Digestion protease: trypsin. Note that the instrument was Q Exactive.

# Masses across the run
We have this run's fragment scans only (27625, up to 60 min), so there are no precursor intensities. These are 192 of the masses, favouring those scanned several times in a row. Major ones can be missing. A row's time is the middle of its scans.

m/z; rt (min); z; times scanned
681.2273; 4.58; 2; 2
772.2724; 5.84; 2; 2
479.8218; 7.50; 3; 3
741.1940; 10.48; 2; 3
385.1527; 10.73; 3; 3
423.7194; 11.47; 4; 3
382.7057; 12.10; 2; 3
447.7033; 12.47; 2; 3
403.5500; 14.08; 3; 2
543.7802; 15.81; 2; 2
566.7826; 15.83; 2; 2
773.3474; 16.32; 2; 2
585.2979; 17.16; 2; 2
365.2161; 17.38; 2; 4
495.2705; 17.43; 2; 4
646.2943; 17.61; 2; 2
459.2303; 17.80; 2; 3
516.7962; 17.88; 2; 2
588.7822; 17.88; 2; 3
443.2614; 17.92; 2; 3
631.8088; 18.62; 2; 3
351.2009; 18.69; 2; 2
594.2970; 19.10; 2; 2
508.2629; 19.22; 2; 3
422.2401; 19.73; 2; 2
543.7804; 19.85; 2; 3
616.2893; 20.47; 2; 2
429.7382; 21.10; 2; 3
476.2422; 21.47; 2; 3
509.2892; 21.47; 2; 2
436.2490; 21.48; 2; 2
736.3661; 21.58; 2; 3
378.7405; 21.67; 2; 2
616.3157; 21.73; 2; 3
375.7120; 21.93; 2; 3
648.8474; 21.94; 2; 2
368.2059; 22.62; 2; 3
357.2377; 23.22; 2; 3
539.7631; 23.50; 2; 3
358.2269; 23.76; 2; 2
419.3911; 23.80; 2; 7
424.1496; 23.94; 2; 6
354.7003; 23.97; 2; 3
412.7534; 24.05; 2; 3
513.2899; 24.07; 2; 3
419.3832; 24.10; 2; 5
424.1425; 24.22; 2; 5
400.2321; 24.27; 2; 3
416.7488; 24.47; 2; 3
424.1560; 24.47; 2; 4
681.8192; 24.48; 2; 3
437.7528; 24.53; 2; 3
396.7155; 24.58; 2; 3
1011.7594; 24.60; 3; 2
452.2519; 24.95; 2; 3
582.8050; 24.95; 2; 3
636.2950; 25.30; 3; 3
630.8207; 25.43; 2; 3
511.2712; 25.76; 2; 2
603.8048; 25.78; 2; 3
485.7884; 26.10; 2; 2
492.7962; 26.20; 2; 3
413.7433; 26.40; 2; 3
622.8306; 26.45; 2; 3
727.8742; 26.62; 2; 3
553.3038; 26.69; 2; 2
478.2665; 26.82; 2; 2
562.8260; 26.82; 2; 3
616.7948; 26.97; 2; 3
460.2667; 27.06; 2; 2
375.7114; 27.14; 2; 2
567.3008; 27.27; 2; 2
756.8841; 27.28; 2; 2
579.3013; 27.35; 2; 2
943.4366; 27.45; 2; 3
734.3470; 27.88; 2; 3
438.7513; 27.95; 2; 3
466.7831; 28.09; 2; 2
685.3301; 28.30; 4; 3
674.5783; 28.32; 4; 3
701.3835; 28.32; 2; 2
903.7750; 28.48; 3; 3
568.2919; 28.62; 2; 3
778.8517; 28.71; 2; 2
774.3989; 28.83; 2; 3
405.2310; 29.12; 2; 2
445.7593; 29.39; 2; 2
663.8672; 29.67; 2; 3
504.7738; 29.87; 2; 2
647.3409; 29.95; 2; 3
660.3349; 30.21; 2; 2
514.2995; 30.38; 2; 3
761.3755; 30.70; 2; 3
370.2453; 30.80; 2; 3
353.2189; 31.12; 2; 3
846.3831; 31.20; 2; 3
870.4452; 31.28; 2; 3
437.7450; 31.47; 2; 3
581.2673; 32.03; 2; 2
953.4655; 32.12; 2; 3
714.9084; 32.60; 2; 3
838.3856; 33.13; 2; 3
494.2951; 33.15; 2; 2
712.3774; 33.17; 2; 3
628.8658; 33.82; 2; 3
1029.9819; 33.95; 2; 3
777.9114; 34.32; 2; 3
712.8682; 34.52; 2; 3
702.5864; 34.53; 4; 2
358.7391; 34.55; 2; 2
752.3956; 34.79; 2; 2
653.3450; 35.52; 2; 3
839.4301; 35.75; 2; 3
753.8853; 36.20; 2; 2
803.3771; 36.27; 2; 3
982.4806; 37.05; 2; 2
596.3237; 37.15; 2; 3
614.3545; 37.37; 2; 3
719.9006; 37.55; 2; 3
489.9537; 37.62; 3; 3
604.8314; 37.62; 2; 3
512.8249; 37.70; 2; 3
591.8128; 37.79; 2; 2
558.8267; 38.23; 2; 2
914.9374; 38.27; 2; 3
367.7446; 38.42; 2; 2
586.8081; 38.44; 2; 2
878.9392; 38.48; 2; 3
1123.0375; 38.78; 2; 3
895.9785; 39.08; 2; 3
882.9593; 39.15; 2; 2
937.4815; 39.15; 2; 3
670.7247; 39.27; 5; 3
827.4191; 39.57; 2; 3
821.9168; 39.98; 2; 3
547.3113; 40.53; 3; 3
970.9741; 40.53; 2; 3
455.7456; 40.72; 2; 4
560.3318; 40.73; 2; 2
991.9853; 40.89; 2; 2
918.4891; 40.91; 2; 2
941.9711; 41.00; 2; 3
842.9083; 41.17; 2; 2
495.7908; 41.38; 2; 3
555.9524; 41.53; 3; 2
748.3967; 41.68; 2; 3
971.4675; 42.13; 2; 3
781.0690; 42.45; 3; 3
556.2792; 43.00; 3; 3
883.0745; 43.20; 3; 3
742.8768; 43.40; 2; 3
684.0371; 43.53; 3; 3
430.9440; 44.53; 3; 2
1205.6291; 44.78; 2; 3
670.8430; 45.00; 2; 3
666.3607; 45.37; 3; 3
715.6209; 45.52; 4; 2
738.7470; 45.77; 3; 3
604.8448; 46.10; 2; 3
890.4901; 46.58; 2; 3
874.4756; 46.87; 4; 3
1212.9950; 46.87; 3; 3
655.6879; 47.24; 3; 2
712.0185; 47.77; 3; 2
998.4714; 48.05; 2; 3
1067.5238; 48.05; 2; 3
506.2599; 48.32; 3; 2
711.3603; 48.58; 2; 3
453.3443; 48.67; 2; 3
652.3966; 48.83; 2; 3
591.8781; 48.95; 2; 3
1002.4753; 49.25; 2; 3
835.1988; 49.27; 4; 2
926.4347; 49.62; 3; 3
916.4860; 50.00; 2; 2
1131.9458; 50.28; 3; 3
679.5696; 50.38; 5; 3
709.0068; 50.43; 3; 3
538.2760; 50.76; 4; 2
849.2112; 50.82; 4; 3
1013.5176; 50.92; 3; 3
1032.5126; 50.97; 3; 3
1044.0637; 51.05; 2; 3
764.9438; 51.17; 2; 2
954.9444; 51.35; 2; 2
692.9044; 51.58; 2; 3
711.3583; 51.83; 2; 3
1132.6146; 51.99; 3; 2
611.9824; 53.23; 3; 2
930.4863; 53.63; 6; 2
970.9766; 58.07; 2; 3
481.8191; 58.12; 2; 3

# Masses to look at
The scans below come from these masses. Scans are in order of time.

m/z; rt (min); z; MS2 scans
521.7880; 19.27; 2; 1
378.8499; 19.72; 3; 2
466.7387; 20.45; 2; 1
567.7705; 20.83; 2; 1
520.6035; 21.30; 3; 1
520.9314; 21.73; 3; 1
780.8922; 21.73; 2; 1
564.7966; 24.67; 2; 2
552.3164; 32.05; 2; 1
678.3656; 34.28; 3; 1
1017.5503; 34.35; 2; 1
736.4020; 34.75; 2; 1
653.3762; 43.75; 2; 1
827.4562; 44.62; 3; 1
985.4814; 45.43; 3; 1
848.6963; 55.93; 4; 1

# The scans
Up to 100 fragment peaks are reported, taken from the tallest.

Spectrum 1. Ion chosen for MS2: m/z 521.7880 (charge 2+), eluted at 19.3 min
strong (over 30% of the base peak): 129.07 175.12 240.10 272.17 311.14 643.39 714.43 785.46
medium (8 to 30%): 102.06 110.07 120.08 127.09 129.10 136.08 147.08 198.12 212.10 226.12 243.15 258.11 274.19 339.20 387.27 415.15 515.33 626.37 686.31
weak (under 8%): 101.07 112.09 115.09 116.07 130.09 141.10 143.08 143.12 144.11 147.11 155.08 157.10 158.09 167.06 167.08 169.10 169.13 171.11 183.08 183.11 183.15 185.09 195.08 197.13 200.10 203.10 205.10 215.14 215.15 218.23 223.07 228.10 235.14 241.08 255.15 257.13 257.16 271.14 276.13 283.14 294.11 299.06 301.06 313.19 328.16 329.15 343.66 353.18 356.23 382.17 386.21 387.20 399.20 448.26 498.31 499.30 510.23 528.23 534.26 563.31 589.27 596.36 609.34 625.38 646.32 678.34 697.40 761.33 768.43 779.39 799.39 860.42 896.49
Top candidate: EQAAQQLVR
Estimated probability: 0.99
Peaks accounted for:
101.07  Q immonium
102.06  a1
112.09  R-NH3 immonium
115.09  internal AA-CO
143.08  internal AA
158.09  y1-NH3
175.12  y1
200.10  internal QA
240.10  b2-H2O
241.08  b2-NH3
257.13  internal QQ
257.16  y2-NH3
258.11  b2
271.14  internal QAA
274.19  y2
311.14  b3-H2O
328.16  internal AQQ
329.15  b3
382.17  b4-H2O
387.27  y3
399.20  internal QAAQ
498.31  y4-NH3
510.23  b5-H2O
515.33  y4
626.37  y5-NH3
643.39  y5
697.40  y6-NH3
714.43  y6
785.46  y7
896.49  y8-NH3

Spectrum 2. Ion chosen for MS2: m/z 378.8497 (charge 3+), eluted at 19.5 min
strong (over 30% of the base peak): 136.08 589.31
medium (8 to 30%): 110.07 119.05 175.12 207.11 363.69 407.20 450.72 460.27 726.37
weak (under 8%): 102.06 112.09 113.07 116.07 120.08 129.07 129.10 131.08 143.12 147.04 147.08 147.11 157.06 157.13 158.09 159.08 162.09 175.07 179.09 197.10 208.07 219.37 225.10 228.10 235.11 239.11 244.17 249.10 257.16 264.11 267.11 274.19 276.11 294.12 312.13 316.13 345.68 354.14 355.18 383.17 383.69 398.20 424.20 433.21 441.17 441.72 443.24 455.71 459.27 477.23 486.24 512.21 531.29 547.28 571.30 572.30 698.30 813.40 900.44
Top candidate: YASSHEWVR
Estimated probability: 0.99
Peaks accounted for:
102.06  E immonium
110.07  H immonium
112.09  R-NH3 immonium
131.08  internal AS-CO
136.08  Y immonium
147.08  internal SS-CO
157.06  internal SS-H2O
158.09  y1-NH3
159.08  internal AS
175.07  internal SS
175.12  y1
197.10  internal SH-CO
207.11  a2
225.10  internal SH
235.11  b2
239.11  internal HE-CO
249.10  internal HE-H2O
257.16  y2-NH3
267.11  internal HE
274.19  y2
294.12  internal SSH-H2O
312.13  internal SSH
316.13  internal EW
354.14  internal SHE
355.18  y5-NH3++
363.69  y5++
383.17  internal ASSH
398.20  y6-H2O++
407.20  y6++
441.17  internal SSHE
441.72  y7-H2O++
443.24  y3-NH3
450.72  y7++
460.27  y3
477.23  y8-H2O++
486.24  y8++
571.30  y4-H2O
589.31  y4
726.37  y5
813.40  y6
900.44  y7

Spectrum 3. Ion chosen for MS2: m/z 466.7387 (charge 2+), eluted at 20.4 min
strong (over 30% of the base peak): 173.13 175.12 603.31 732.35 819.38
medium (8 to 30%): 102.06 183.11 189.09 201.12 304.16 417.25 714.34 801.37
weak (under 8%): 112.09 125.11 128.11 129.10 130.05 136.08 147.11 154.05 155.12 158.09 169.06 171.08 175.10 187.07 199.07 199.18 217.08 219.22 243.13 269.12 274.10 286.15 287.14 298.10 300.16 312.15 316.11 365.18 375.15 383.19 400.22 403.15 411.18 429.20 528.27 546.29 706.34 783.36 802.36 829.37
Top candidate: LSEGELER
Estimated probability: 0.99
Peaks accounted for:
102.06  E immonium
112.09  R-NH3 immonium
158.09  y1-NH3
169.06  internal EG-H2O
173.13  a2
175.12  y1
183.11  b2-H2O
187.07  internal EG
189.09  internal SE-CO
199.07  internal SE-H2O
201.12  b2
217.08  internal SE
243.13  internal EL
274.10  internal SEG
286.15  y2-H2O
287.14  y2-NH3
298.10  internal EGE-H2O
300.16  internal GEL
304.16  y2
312.15  b3-H2O
316.11  internal EGE
400.22  y3-NH3
403.15  internal SEGE
417.25  y3
429.20  internal EGEL
528.27  y4-H2O
546.29  y4
603.31  y5
714.34  y6-H2O
732.35  y6
801.37  y7-H2O
802.36  y7-NH3
819.38  y7

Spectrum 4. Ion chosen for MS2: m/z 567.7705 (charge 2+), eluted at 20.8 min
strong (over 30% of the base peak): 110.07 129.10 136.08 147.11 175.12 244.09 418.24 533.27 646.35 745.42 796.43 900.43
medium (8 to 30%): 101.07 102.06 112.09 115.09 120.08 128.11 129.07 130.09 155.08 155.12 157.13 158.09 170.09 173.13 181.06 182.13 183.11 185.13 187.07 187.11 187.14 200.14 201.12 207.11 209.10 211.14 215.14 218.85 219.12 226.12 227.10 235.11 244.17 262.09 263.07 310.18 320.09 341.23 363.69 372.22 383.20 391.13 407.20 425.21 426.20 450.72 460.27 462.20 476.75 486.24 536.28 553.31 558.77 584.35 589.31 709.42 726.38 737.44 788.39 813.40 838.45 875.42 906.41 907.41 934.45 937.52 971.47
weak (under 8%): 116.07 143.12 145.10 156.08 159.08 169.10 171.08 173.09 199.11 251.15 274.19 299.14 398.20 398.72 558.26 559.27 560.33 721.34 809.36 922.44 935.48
Same neutral mass as scan 2, in a different charge state. Recurring here: that scan's y3, y4, y5++, y6, y6++, y7, y7++ and y8++.
Top candidate: YASSHEWVR
Estimated probability: 0.99
Peaks accounted for:
102.06  E immonium
110.07  H immonium
112.09  R-NH3 immonium
136.08  Y immonium
158.09  y1-NH3
175.12  y1
207.11  a2
235.11  b2
274.19  y2
363.69  y5++
398.20  y6-H2O++
407.20  y6++
450.72  y7++
460.27  y3
486.24  y8++
558.77  prec-H2O++
589.31  y4
813.40  y6
900.43  y7
971.47  y8

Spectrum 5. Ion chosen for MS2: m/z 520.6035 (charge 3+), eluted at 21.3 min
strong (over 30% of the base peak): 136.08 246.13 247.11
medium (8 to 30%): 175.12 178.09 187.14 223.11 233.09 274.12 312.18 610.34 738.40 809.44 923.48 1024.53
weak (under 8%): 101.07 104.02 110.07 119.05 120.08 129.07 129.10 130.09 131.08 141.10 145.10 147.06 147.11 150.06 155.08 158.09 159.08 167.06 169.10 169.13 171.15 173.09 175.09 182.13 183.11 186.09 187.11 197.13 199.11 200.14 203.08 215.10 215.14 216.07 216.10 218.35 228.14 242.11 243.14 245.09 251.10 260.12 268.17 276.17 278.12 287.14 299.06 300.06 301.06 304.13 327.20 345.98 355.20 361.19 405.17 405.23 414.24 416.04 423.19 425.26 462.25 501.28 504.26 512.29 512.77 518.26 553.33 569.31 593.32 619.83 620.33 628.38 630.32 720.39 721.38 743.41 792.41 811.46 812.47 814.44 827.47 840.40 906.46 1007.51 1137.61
Top candidate: YSATITNAQGQIHR
Estimated probability: 0.99
Peaks accounted for:
101.07  Q immonium
110.07  H immonium
131.08  internal SA-CO
136.08  Y immonium
145.10  internal AT-CO
155.08  internal AT-H2O
158.09  y1-NH3
159.08  internal SA
173.09  internal AT
175.12  y1
186.09  internal NA
187.14  internal TI-CO
197.13  internal TI-H2O
215.14  internal TI
216.10  internal TN
223.11  a2
233.09  b2-H2O
242.11  internal SAT-H2O
251.10  b2
260.12  internal SAT
287.14  internal TNA
304.13  b3-H2O
312.18  y2
361.19  y6-NH3++
423.19  b4
425.26  y3
462.25  y8++
504.26  y9-NH3++
512.77  y9++
518.26  b5-H2O
553.33  y4
569.31  y10++
593.32  y5-NH3
610.34  y5
619.83  y11++
620.33  y11++ iso1
721.38  y6-NH3
738.40  y6
792.41  y7-NH3
809.44  y7
906.46  y8-NH3
923.48  y8
1007.51  y9-NH3
1024.53  y9
1137.61  y10

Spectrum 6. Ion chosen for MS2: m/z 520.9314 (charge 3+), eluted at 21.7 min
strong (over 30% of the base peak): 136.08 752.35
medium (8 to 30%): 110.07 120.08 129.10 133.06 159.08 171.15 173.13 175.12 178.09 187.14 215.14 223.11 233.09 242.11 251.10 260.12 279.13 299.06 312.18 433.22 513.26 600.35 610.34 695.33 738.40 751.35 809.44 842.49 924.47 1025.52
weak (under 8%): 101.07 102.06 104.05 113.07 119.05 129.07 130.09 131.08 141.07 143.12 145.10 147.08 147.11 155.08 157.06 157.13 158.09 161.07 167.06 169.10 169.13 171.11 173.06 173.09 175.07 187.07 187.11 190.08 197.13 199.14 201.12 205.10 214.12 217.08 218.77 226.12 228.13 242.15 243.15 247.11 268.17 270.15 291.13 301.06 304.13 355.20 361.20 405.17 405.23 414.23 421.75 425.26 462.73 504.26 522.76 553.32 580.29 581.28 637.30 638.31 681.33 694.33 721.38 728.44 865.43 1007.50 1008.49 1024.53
Relative to scan 5, the neutral mass is about 0.98 Da heavier. The peaks in common include that scan's b2, y1, y2, y3, y4, y5, y6 and y7. Moved by the same mass, divided by the ion's charge: scan 5's y8 to 924.47, y8++ to 462.73, y9 to 1025.52, y9++ to 513.26.
Top candidate: YSATITN[+0.9840]AQGQIHR
Estimated probability: 0.99
Peaks accounted for:
101.07  Q immonium
110.07  H immonium
131.08  internal SA-CO
136.08  Y immonium
141.07  internal SA-H2O
145.10  internal AT-CO
155.08  internal AT-H2O
158.09  y1-NH3
159.08  internal SA
173.09  internal AT
175.12  y1
187.07  internal N[+0.9840]A
187.14  internal TI-CO
197.13  internal TI-H2O
215.14  internal TI
217.08  internal TN[+0.9840]
223.11  a2
233.09  b2-H2O
242.11  internal SAT-H2O
242.15  internal QI
251.10  b2
260.12  internal SAT
304.13  b3-H2O
312.18  y2
361.20  y6-NH3++
425.26  y3
462.73  y8++
504.26  y9-H2O++
513.26  y9++
553.32  y4
610.34  y5
721.38  y6-NH3
738.40  y6
752.35  b7
809.44  y7
924.47  y8
1007.50  y9-H2O
1008.49  y9-NH3
1025.52  y9

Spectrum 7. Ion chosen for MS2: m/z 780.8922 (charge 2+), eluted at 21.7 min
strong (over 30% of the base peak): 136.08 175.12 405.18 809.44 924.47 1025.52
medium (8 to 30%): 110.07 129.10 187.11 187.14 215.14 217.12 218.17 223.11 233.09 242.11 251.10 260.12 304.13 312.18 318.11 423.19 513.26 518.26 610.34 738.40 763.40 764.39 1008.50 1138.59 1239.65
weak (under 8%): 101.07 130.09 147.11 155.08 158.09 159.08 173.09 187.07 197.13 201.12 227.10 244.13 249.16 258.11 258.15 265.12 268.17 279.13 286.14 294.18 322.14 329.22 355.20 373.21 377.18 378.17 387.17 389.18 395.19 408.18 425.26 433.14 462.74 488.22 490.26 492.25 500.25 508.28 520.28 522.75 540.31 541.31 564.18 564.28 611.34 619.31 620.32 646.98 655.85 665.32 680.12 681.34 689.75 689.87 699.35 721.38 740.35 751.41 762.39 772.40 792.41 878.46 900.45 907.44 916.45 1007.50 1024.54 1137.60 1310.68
The same neutral mass as scan 6, in a different charge state and at about the same time. Recurring here: scan 6's y3, y5, y6, y7, y8, y8++, y9 and y9++.
Top candidate: YSATITN[+0.9840]AQGQIHR
Estimated probability: 0.99
Peaks accounted for:
101.07  Q immonium
110.07  H immonium
136.08  Y immonium
155.08  internal AT-H2O
158.09  y1-NH3
159.08  internal SA
173.09  internal AT
175.12  y1
187.07  internal N[+0.9840]A
187.14  internal TI-CO
197.13  internal TI-H2O
215.14  internal TI
223.11  a2
233.09  b2-H2O
242.11  internal SAT-H2O
251.10  b2
260.12  internal SAT
304.13  b3-H2O
312.18  y2
322.14  b3
373.21  internal SATI
395.19  a4
405.18  b4-H2O
423.19  b4
425.26  y3
462.74  y8++
513.26  y9++
518.26  b5-H2O
610.34  y5
619.31  b6-H2O
620.32  y11++
655.85  y12++
699.35  y13++
721.38  y6-NH3
738.40  y6
792.41  y7-NH3
809.44  y7
907.44  y8-NH3
924.47  y8
1007.50  y9-H2O
1025.52  y9
1138.59  y10
1239.65  y11
1310.68  y12

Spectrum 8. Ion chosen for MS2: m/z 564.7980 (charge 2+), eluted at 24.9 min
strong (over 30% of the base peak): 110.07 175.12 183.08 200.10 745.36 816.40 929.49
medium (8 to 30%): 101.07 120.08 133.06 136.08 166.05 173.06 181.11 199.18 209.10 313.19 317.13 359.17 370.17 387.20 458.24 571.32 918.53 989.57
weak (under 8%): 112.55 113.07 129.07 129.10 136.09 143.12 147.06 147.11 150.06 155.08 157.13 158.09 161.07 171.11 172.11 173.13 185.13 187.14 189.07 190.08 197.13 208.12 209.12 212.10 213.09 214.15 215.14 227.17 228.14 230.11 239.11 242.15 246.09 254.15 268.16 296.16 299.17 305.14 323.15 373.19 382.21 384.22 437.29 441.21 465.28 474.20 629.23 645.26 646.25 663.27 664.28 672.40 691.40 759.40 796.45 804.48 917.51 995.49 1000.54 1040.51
Top candidate: AQIAC[+71.0371]LAPDR
Estimated probability: 0.99
Peaks accounted for:
101.07  Q immonium
157.13  internal IA-CO
158.09  y1-NH3
172.11  a2
175.12  y1
183.08  b2-NH3
185.13  internal IA
200.10  b2
213.09  internal PD
214.15  internal QI-CO
242.15  internal QI
246.09  internal AC[+71.0371]
296.16  b3-NH3
313.19  b3
359.17  internal IAC[+71.0371]
370.17  y3-NH3
373.19  y6++
384.22  b4
387.20  y3
441.21  y4-NH3
458.24  y4
571.32  y5
745.36  y6
816.40  y7
929.49  y8
1040.51  y9-NH3

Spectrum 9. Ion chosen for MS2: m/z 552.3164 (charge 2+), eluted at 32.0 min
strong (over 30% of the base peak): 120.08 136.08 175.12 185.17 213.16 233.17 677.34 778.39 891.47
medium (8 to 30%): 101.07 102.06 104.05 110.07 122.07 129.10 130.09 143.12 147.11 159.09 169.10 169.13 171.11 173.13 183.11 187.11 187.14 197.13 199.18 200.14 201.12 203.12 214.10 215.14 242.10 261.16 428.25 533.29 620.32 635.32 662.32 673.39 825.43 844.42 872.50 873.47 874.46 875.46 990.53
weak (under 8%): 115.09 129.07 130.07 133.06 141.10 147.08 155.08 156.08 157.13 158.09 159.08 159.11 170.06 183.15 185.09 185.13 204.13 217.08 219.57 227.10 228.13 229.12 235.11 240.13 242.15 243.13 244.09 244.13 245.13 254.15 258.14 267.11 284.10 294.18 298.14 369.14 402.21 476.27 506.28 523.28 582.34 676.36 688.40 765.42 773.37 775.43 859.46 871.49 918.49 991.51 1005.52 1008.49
Top candidate: IVLTGSGGPFR
Estimated probability: 0.99
Peaks accounted for:
120.08  F immonium
155.08  internal GP
158.09  y1-NH3
159.08  internal TG
175.12  y1
185.17  a2
187.14  internal LT-CO
197.13  internal LT-H2O
213.16  b2
215.14  internal LT
245.13  internal PF
402.21  y3-NH3
476.27  y4
533.29  y5
620.32  y6
677.34  y7
778.39  y8
891.47  y9
990.53  y10

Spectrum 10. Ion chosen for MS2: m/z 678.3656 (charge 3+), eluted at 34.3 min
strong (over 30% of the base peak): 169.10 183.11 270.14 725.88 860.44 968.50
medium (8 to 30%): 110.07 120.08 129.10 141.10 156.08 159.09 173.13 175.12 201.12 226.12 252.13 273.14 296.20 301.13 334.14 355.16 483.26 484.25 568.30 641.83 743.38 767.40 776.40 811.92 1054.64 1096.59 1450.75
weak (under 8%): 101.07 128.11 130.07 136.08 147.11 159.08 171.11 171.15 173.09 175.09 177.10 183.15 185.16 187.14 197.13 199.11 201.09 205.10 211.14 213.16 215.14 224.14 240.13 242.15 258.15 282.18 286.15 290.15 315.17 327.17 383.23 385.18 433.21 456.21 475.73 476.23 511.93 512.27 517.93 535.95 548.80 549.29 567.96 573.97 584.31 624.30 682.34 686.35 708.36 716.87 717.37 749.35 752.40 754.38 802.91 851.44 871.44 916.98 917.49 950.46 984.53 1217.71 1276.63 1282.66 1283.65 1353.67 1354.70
Top candidate: VTLPATPAGEKPQGPLWDR
Estimated probability: 0.99
Peaks accounted for:
101.07  Q immonium
141.10  internal PA-CO
159.09  W immonium
169.10  internal PA
171.11  internal TP-CO
173.09  internal AT
173.13  a2
175.12  y1
183.11  b2-H2O
183.15  internal LP-CO
187.14  internal TL-CO
197.13  internal TL-H2O
199.11  internal TP
201.12  b2
211.14  internal LP
215.14  internal TL
226.12  internal PQ
240.13  internal EK-H2O
252.13  internal PAT-H2O
258.15  internal EK
270.14  internal PAT
282.18  internal LPA
286.15  y4-H2O++
290.15  y2
296.20  b3-H2O
315.17  internal GEK
327.17  internal TPAG
355.16  internal PAGE
383.23  internal TLPA
476.23  y3
483.26  internal EKPQ
548.80  y9++
573.97  y16+++
641.83  y11++
716.87  y13-H2O++
717.37  y13-NH3++
725.88  y13++
743.38  y6
767.40  y14-H2O++
776.40  y14++
802.91  y15-H2O++
811.92  y15++
851.44  y16-H2O++
860.44  y16++
871.44  y7
916.98  y17++
917.49  y17++ iso1
968.50  y8
1096.59  y9
1282.66  y11
1450.75  y13

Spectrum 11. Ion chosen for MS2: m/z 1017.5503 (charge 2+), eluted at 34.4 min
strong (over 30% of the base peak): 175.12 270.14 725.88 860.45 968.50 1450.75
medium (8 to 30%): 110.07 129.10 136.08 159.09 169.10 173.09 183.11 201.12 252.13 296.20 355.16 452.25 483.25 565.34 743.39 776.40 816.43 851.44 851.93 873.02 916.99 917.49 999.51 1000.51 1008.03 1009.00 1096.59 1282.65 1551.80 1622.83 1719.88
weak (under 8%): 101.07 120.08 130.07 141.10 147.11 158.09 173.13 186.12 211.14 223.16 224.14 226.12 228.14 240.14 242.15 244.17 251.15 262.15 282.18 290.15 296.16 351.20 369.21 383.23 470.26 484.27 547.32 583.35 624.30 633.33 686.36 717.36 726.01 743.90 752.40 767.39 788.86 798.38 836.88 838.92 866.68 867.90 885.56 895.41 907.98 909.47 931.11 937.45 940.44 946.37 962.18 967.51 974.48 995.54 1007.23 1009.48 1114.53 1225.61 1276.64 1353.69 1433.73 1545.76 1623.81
Top candidate: VTLPATPAGEKPQGPLWDR isolated at M+1
Estimated probability: 0.99
Peaks accounted for:
101.07  Q immonium
141.10  internal PA-CO
158.09  y1-NH3
159.09  W immonium
169.10  internal PA
173.09  internal AT
173.13  a2
175.12  y1
183.11  b2-H2O
201.12  b2
211.14  internal LP
226.12  internal PQ
252.13  internal PAT-H2O
270.14  internal PAT
282.18  internal LPA
290.15  y2
296.20  b3-H2O
355.16  internal PAGE
383.23  internal TLPA
483.25  internal EKPQ
565.34  b6-H2O
583.35  b6
686.36  y5
717.36  y13-NH3++
725.88  y13++
743.39  y6
767.39  y14-H2O++
776.40  y14++
851.44  y16-H2O++
851.93  y16-NH3++
860.45  y16++
907.98  y17-H2O++
916.99  y17++
917.49  y17++ iso1
967.51  y18++
968.50  y8
1008.03  prec-H2O++
1096.59  y9
1282.65  y11
1353.69  y12
1433.73  y13-NH3
1450.75  y13
1551.80  y14
1622.83  y15
1719.88  y16

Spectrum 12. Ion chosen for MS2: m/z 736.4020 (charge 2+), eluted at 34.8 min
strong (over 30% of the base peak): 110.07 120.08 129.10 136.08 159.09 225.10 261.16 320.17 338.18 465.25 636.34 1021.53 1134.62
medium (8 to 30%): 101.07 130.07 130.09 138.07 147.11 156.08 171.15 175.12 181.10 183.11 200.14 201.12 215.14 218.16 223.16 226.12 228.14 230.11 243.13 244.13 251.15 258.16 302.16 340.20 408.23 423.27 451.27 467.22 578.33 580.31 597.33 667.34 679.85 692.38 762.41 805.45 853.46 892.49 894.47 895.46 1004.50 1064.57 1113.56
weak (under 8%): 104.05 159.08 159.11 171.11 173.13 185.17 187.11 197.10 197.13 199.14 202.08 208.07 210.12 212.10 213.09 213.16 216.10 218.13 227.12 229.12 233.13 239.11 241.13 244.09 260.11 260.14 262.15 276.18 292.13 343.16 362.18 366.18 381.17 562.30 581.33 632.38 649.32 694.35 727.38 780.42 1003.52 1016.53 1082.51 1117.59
Top candidate: LSHLESLNLGFNK
Estimated probability: 0.99
Peaks accounted for:
110.07  H immonium
120.08  F immonium
129.10  y1-H2O
130.09  y1-NH3
147.11  y1
171.11  internal LG
173.13  a2
183.11  b2-H2O
197.10  internal SH-CO
200.14  internal LN-CO
201.12  b2
215.14  internal LE-CO
223.16  internal HL-CO
225.10  internal SH
228.14  internal LN
243.13  internal LE
244.13  y2-NH3
251.15  internal HL
261.16  y2
320.17  b3-H2O
338.18  b3
408.23  y3
423.27  a4
451.27  b4
465.25  y4
467.22  internal SHLE
562.30  b5-H2O
578.33  y5
580.31  b5
636.34  y11++
649.32  b6-H2O
667.34  b6
679.85  y12++
692.38  y6
762.41  b7-H2O
780.42  b7
805.45  y7
892.49  y8
894.47  b8
1003.52  y9-H2O
1004.50  y9-NH3
1021.53  y9
1064.57  b10
1117.59  y10-NH3
1134.62  y10

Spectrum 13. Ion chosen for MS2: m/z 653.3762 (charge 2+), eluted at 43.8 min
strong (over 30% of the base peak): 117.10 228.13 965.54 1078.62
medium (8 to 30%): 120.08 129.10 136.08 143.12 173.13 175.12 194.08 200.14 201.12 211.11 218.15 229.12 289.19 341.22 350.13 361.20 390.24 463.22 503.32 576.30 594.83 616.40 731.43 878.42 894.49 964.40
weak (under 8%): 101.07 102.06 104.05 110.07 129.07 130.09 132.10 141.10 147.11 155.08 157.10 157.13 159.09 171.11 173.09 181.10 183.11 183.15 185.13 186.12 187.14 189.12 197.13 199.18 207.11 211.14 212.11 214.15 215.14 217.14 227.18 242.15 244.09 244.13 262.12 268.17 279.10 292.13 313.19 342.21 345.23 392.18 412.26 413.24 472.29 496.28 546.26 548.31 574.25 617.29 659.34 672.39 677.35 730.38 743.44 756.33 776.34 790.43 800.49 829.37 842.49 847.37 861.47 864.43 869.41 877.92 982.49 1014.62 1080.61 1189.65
Top candidate: VQLAYDLLTAAK
Estimated probability: 0.99
Peaks accounted for:
101.07  Q immonium
129.10  y1-H2O
130.09  y1-NH3
136.08  Y immonium
147.11  y1
155.08  internal TA-H2O
157.13  internal LA-CO
173.09  internal TA
185.13  internal LA
187.14  internal LT-CO
197.13  internal LT-H2O
199.18  internal LL-CO
200.14  a2
201.12  y2-NH3
211.11  b2-NH3
214.15  internal QL-CO
215.14  internal LT
218.15  y2
227.18  internal LL
228.13  b2
242.15  internal QL
244.13  internal TAA
279.10  internal YD
289.19  y3
313.19  internal QLA
341.22  b3
342.21  internal DLL
350.13  internal AYD
390.24  y4
392.18  internal YDL
412.26  b4
463.22  internal LAYD
503.32  y5
594.83  y11-H2O++
616.40  y6
731.43  y7
894.49  y8
1078.62  y10
1189.65  y11-NH3

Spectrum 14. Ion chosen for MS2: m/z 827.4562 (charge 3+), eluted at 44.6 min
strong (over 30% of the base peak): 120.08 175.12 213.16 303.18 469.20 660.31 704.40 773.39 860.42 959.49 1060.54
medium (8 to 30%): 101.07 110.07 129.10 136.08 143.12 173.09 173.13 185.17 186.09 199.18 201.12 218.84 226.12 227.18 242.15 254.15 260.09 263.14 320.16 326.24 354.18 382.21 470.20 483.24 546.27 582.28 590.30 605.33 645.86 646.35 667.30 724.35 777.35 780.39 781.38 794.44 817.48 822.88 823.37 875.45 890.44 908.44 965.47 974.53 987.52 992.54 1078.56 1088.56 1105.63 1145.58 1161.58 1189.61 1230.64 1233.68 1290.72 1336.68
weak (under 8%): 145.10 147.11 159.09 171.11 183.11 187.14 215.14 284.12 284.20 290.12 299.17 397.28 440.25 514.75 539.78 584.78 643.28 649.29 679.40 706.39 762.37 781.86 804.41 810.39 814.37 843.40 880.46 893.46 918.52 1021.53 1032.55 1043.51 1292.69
Top candidate: IVLPQQDPTLQGITISINGADQR isolated at M+3
Estimated probability: 0.99
Peaks accounted for:
101.07  Q immonium
175.12  y1
185.17  a2
213.16  b2
299.17  internal LQG
303.18  y2
326.24  b3
354.18  internal PQQ
440.25  internal PTLQ
469.20  internal PQQD
546.27  y5
643.28  y6-NH3
660.31  y6
667.30  internal PQQDPT
773.39  y7
794.44  b7
843.40  y8-NH3
860.42  y8
974.53  b9-H2O
992.54  b9
1105.63  b10
1233.68  b11

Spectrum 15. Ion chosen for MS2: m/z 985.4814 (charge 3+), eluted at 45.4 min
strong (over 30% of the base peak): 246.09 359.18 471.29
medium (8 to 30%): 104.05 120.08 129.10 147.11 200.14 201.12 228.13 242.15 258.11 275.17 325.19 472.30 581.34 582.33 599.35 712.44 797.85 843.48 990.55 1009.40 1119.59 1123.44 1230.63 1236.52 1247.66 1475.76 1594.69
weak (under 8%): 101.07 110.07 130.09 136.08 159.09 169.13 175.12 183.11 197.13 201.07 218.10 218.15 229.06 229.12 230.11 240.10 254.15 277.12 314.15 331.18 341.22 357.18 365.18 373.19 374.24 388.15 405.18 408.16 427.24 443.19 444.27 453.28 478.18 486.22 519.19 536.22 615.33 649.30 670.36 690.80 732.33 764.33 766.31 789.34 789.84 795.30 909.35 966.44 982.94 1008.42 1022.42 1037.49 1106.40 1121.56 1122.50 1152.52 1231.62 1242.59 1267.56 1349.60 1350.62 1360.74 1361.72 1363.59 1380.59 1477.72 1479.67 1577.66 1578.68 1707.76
Top candidate: MNIINGGEHADNNVDIQEFMIQPVGAK
Estimated probability: 0.99
Peaks accounted for:
101.07  Q immonium
104.05  M immonium
110.07  H immonium
120.08  F immonium
129.10  y1-H2O
130.09  y1-NH3
147.11  y1
169.13  internal PV-CO
197.13  internal PV
200.14  y2-H2O
201.12  y2-NH3
218.10  a2
218.15  y2
228.13  internal NI
229.06  b2-NH3
229.12  internal DI
230.11  internal QE-CO
240.10  internal QE-H2O
242.15  internal IQ
246.09  b2
254.15  internal PVG
258.11  internal QE
275.17  y3
277.12  internal EF
325.19  internal QPV
331.18  a3
341.22  internal NII
357.18  internal DIQ
359.18  b3
373.19  internal MIQ
374.24  y4
405.18  internal QEF
408.16  internal EFM
443.19  internal DNNV
471.29  y5
486.22  internal DIQE
536.22  internal QEFM
582.33  y6-NH3
599.35  y6
615.33  y11-H2O++
690.80  b13++
712.44  y7
789.34  b15-NH3++
789.84  b15-NH3++ iso1
797.85  b15++
843.48  y8
966.44  b9
982.94  b18++
990.55  y9
1037.49  b10
1119.59  y10
1152.52  b11
1230.63  y11-NH3
1247.66  y11
1360.74  y12
1363.59  b13-NH3
1380.59  b13
1475.76  y13
1477.72  prec++
1479.67  b14
1577.66  b15-NH3
1594.69  b15
1707.76  b16

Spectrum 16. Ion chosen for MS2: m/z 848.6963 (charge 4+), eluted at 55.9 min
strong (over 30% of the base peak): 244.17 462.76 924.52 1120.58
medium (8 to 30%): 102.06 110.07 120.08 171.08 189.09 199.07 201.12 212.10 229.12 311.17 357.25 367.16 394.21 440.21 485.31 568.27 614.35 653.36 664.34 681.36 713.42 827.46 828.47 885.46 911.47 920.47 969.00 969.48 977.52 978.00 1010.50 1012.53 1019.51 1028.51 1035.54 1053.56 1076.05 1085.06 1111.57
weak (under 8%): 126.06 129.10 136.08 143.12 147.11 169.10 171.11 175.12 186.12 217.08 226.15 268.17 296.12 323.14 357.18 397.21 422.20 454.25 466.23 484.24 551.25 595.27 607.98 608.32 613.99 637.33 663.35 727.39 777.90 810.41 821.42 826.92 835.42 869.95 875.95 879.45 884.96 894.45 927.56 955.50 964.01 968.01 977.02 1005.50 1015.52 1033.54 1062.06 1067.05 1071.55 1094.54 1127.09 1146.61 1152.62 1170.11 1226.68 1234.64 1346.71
Top candidate: ESPAVEVAHLIAEWHVGETLAVEPNVEQLPK
Estimated probability: 0.99
Peaks accounted for:
102.06  a1
110.07  H immonium
129.10  y1-H2O
143.12  internal AV-CO
147.11  y1
169.10  internal PA
171.11  internal AV
189.09  a2
199.07  b2-H2O
201.12  internal VE-CO
212.10  internal PN
217.08  b2
226.15  y2-H2O
229.12  internal VE
244.17  y2
268.17  internal PAV
296.12  b3-H2O
311.17  internal PNV
357.18  internal VEQ
357.25  y3
367.16  b4-H2O
397.21  internal PAVE
440.21  internal VEPN
454.25  y8-NH3++
462.76  y8++
466.23  b5-H2O
484.24  b5
485.31  y4
568.27  internal PNVEQ
595.27  b6-H2O
614.35  y5
681.36  internal PNVEQL
713.42  y6
827.46  y7
835.42  b15++
875.95  b16-H2O++
884.96  b16++
885.46  b16++ iso1
924.52  y8
978.00  b18++
1015.52  b10-H2O
1019.51  b19-H2O++
1028.51  b19++
1033.54  b10
1035.54  y9-H2O
1053.56  y9
1076.05  b20-H2O++
1085.06  b20++
1111.57  b21-H2O++
1120.58  b21++
1146.61  b11
1152.62  y10
1170.11  b22++
1234.64  b23++
1346.71  b13

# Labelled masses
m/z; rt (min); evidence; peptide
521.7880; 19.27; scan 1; EQAAQQLVR
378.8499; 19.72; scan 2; YASSHEWVR
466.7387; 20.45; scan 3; LSEGELER
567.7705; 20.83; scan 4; YASSHEWVR
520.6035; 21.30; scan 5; YSATITNAQGQIHR
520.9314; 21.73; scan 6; YSATITN[+0.9840]AQGQIHR
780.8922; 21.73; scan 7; YSATITN[+0.9840]AQGQIHR
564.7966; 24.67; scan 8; AQIAC[+71.0371]LAPDR
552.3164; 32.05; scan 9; IVLTGSGGPFR
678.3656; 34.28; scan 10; VTLPATPAGEKPQGPLWDR
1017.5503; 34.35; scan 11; VTLPATPAGEKPQGPLWDR isolated at M+1
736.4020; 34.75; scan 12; LSHLESLNLGFNK
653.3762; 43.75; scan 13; VQLAYDLLTAAK
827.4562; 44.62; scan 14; IVLPQQDPTLQGITISINGADQR isolated at M+3
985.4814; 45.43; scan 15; MNIINGGEHADNNVDIQEFMIQPVGAK
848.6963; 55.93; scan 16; ESPAVEVAHLIAEWHVGETLAVEPNVEQLPK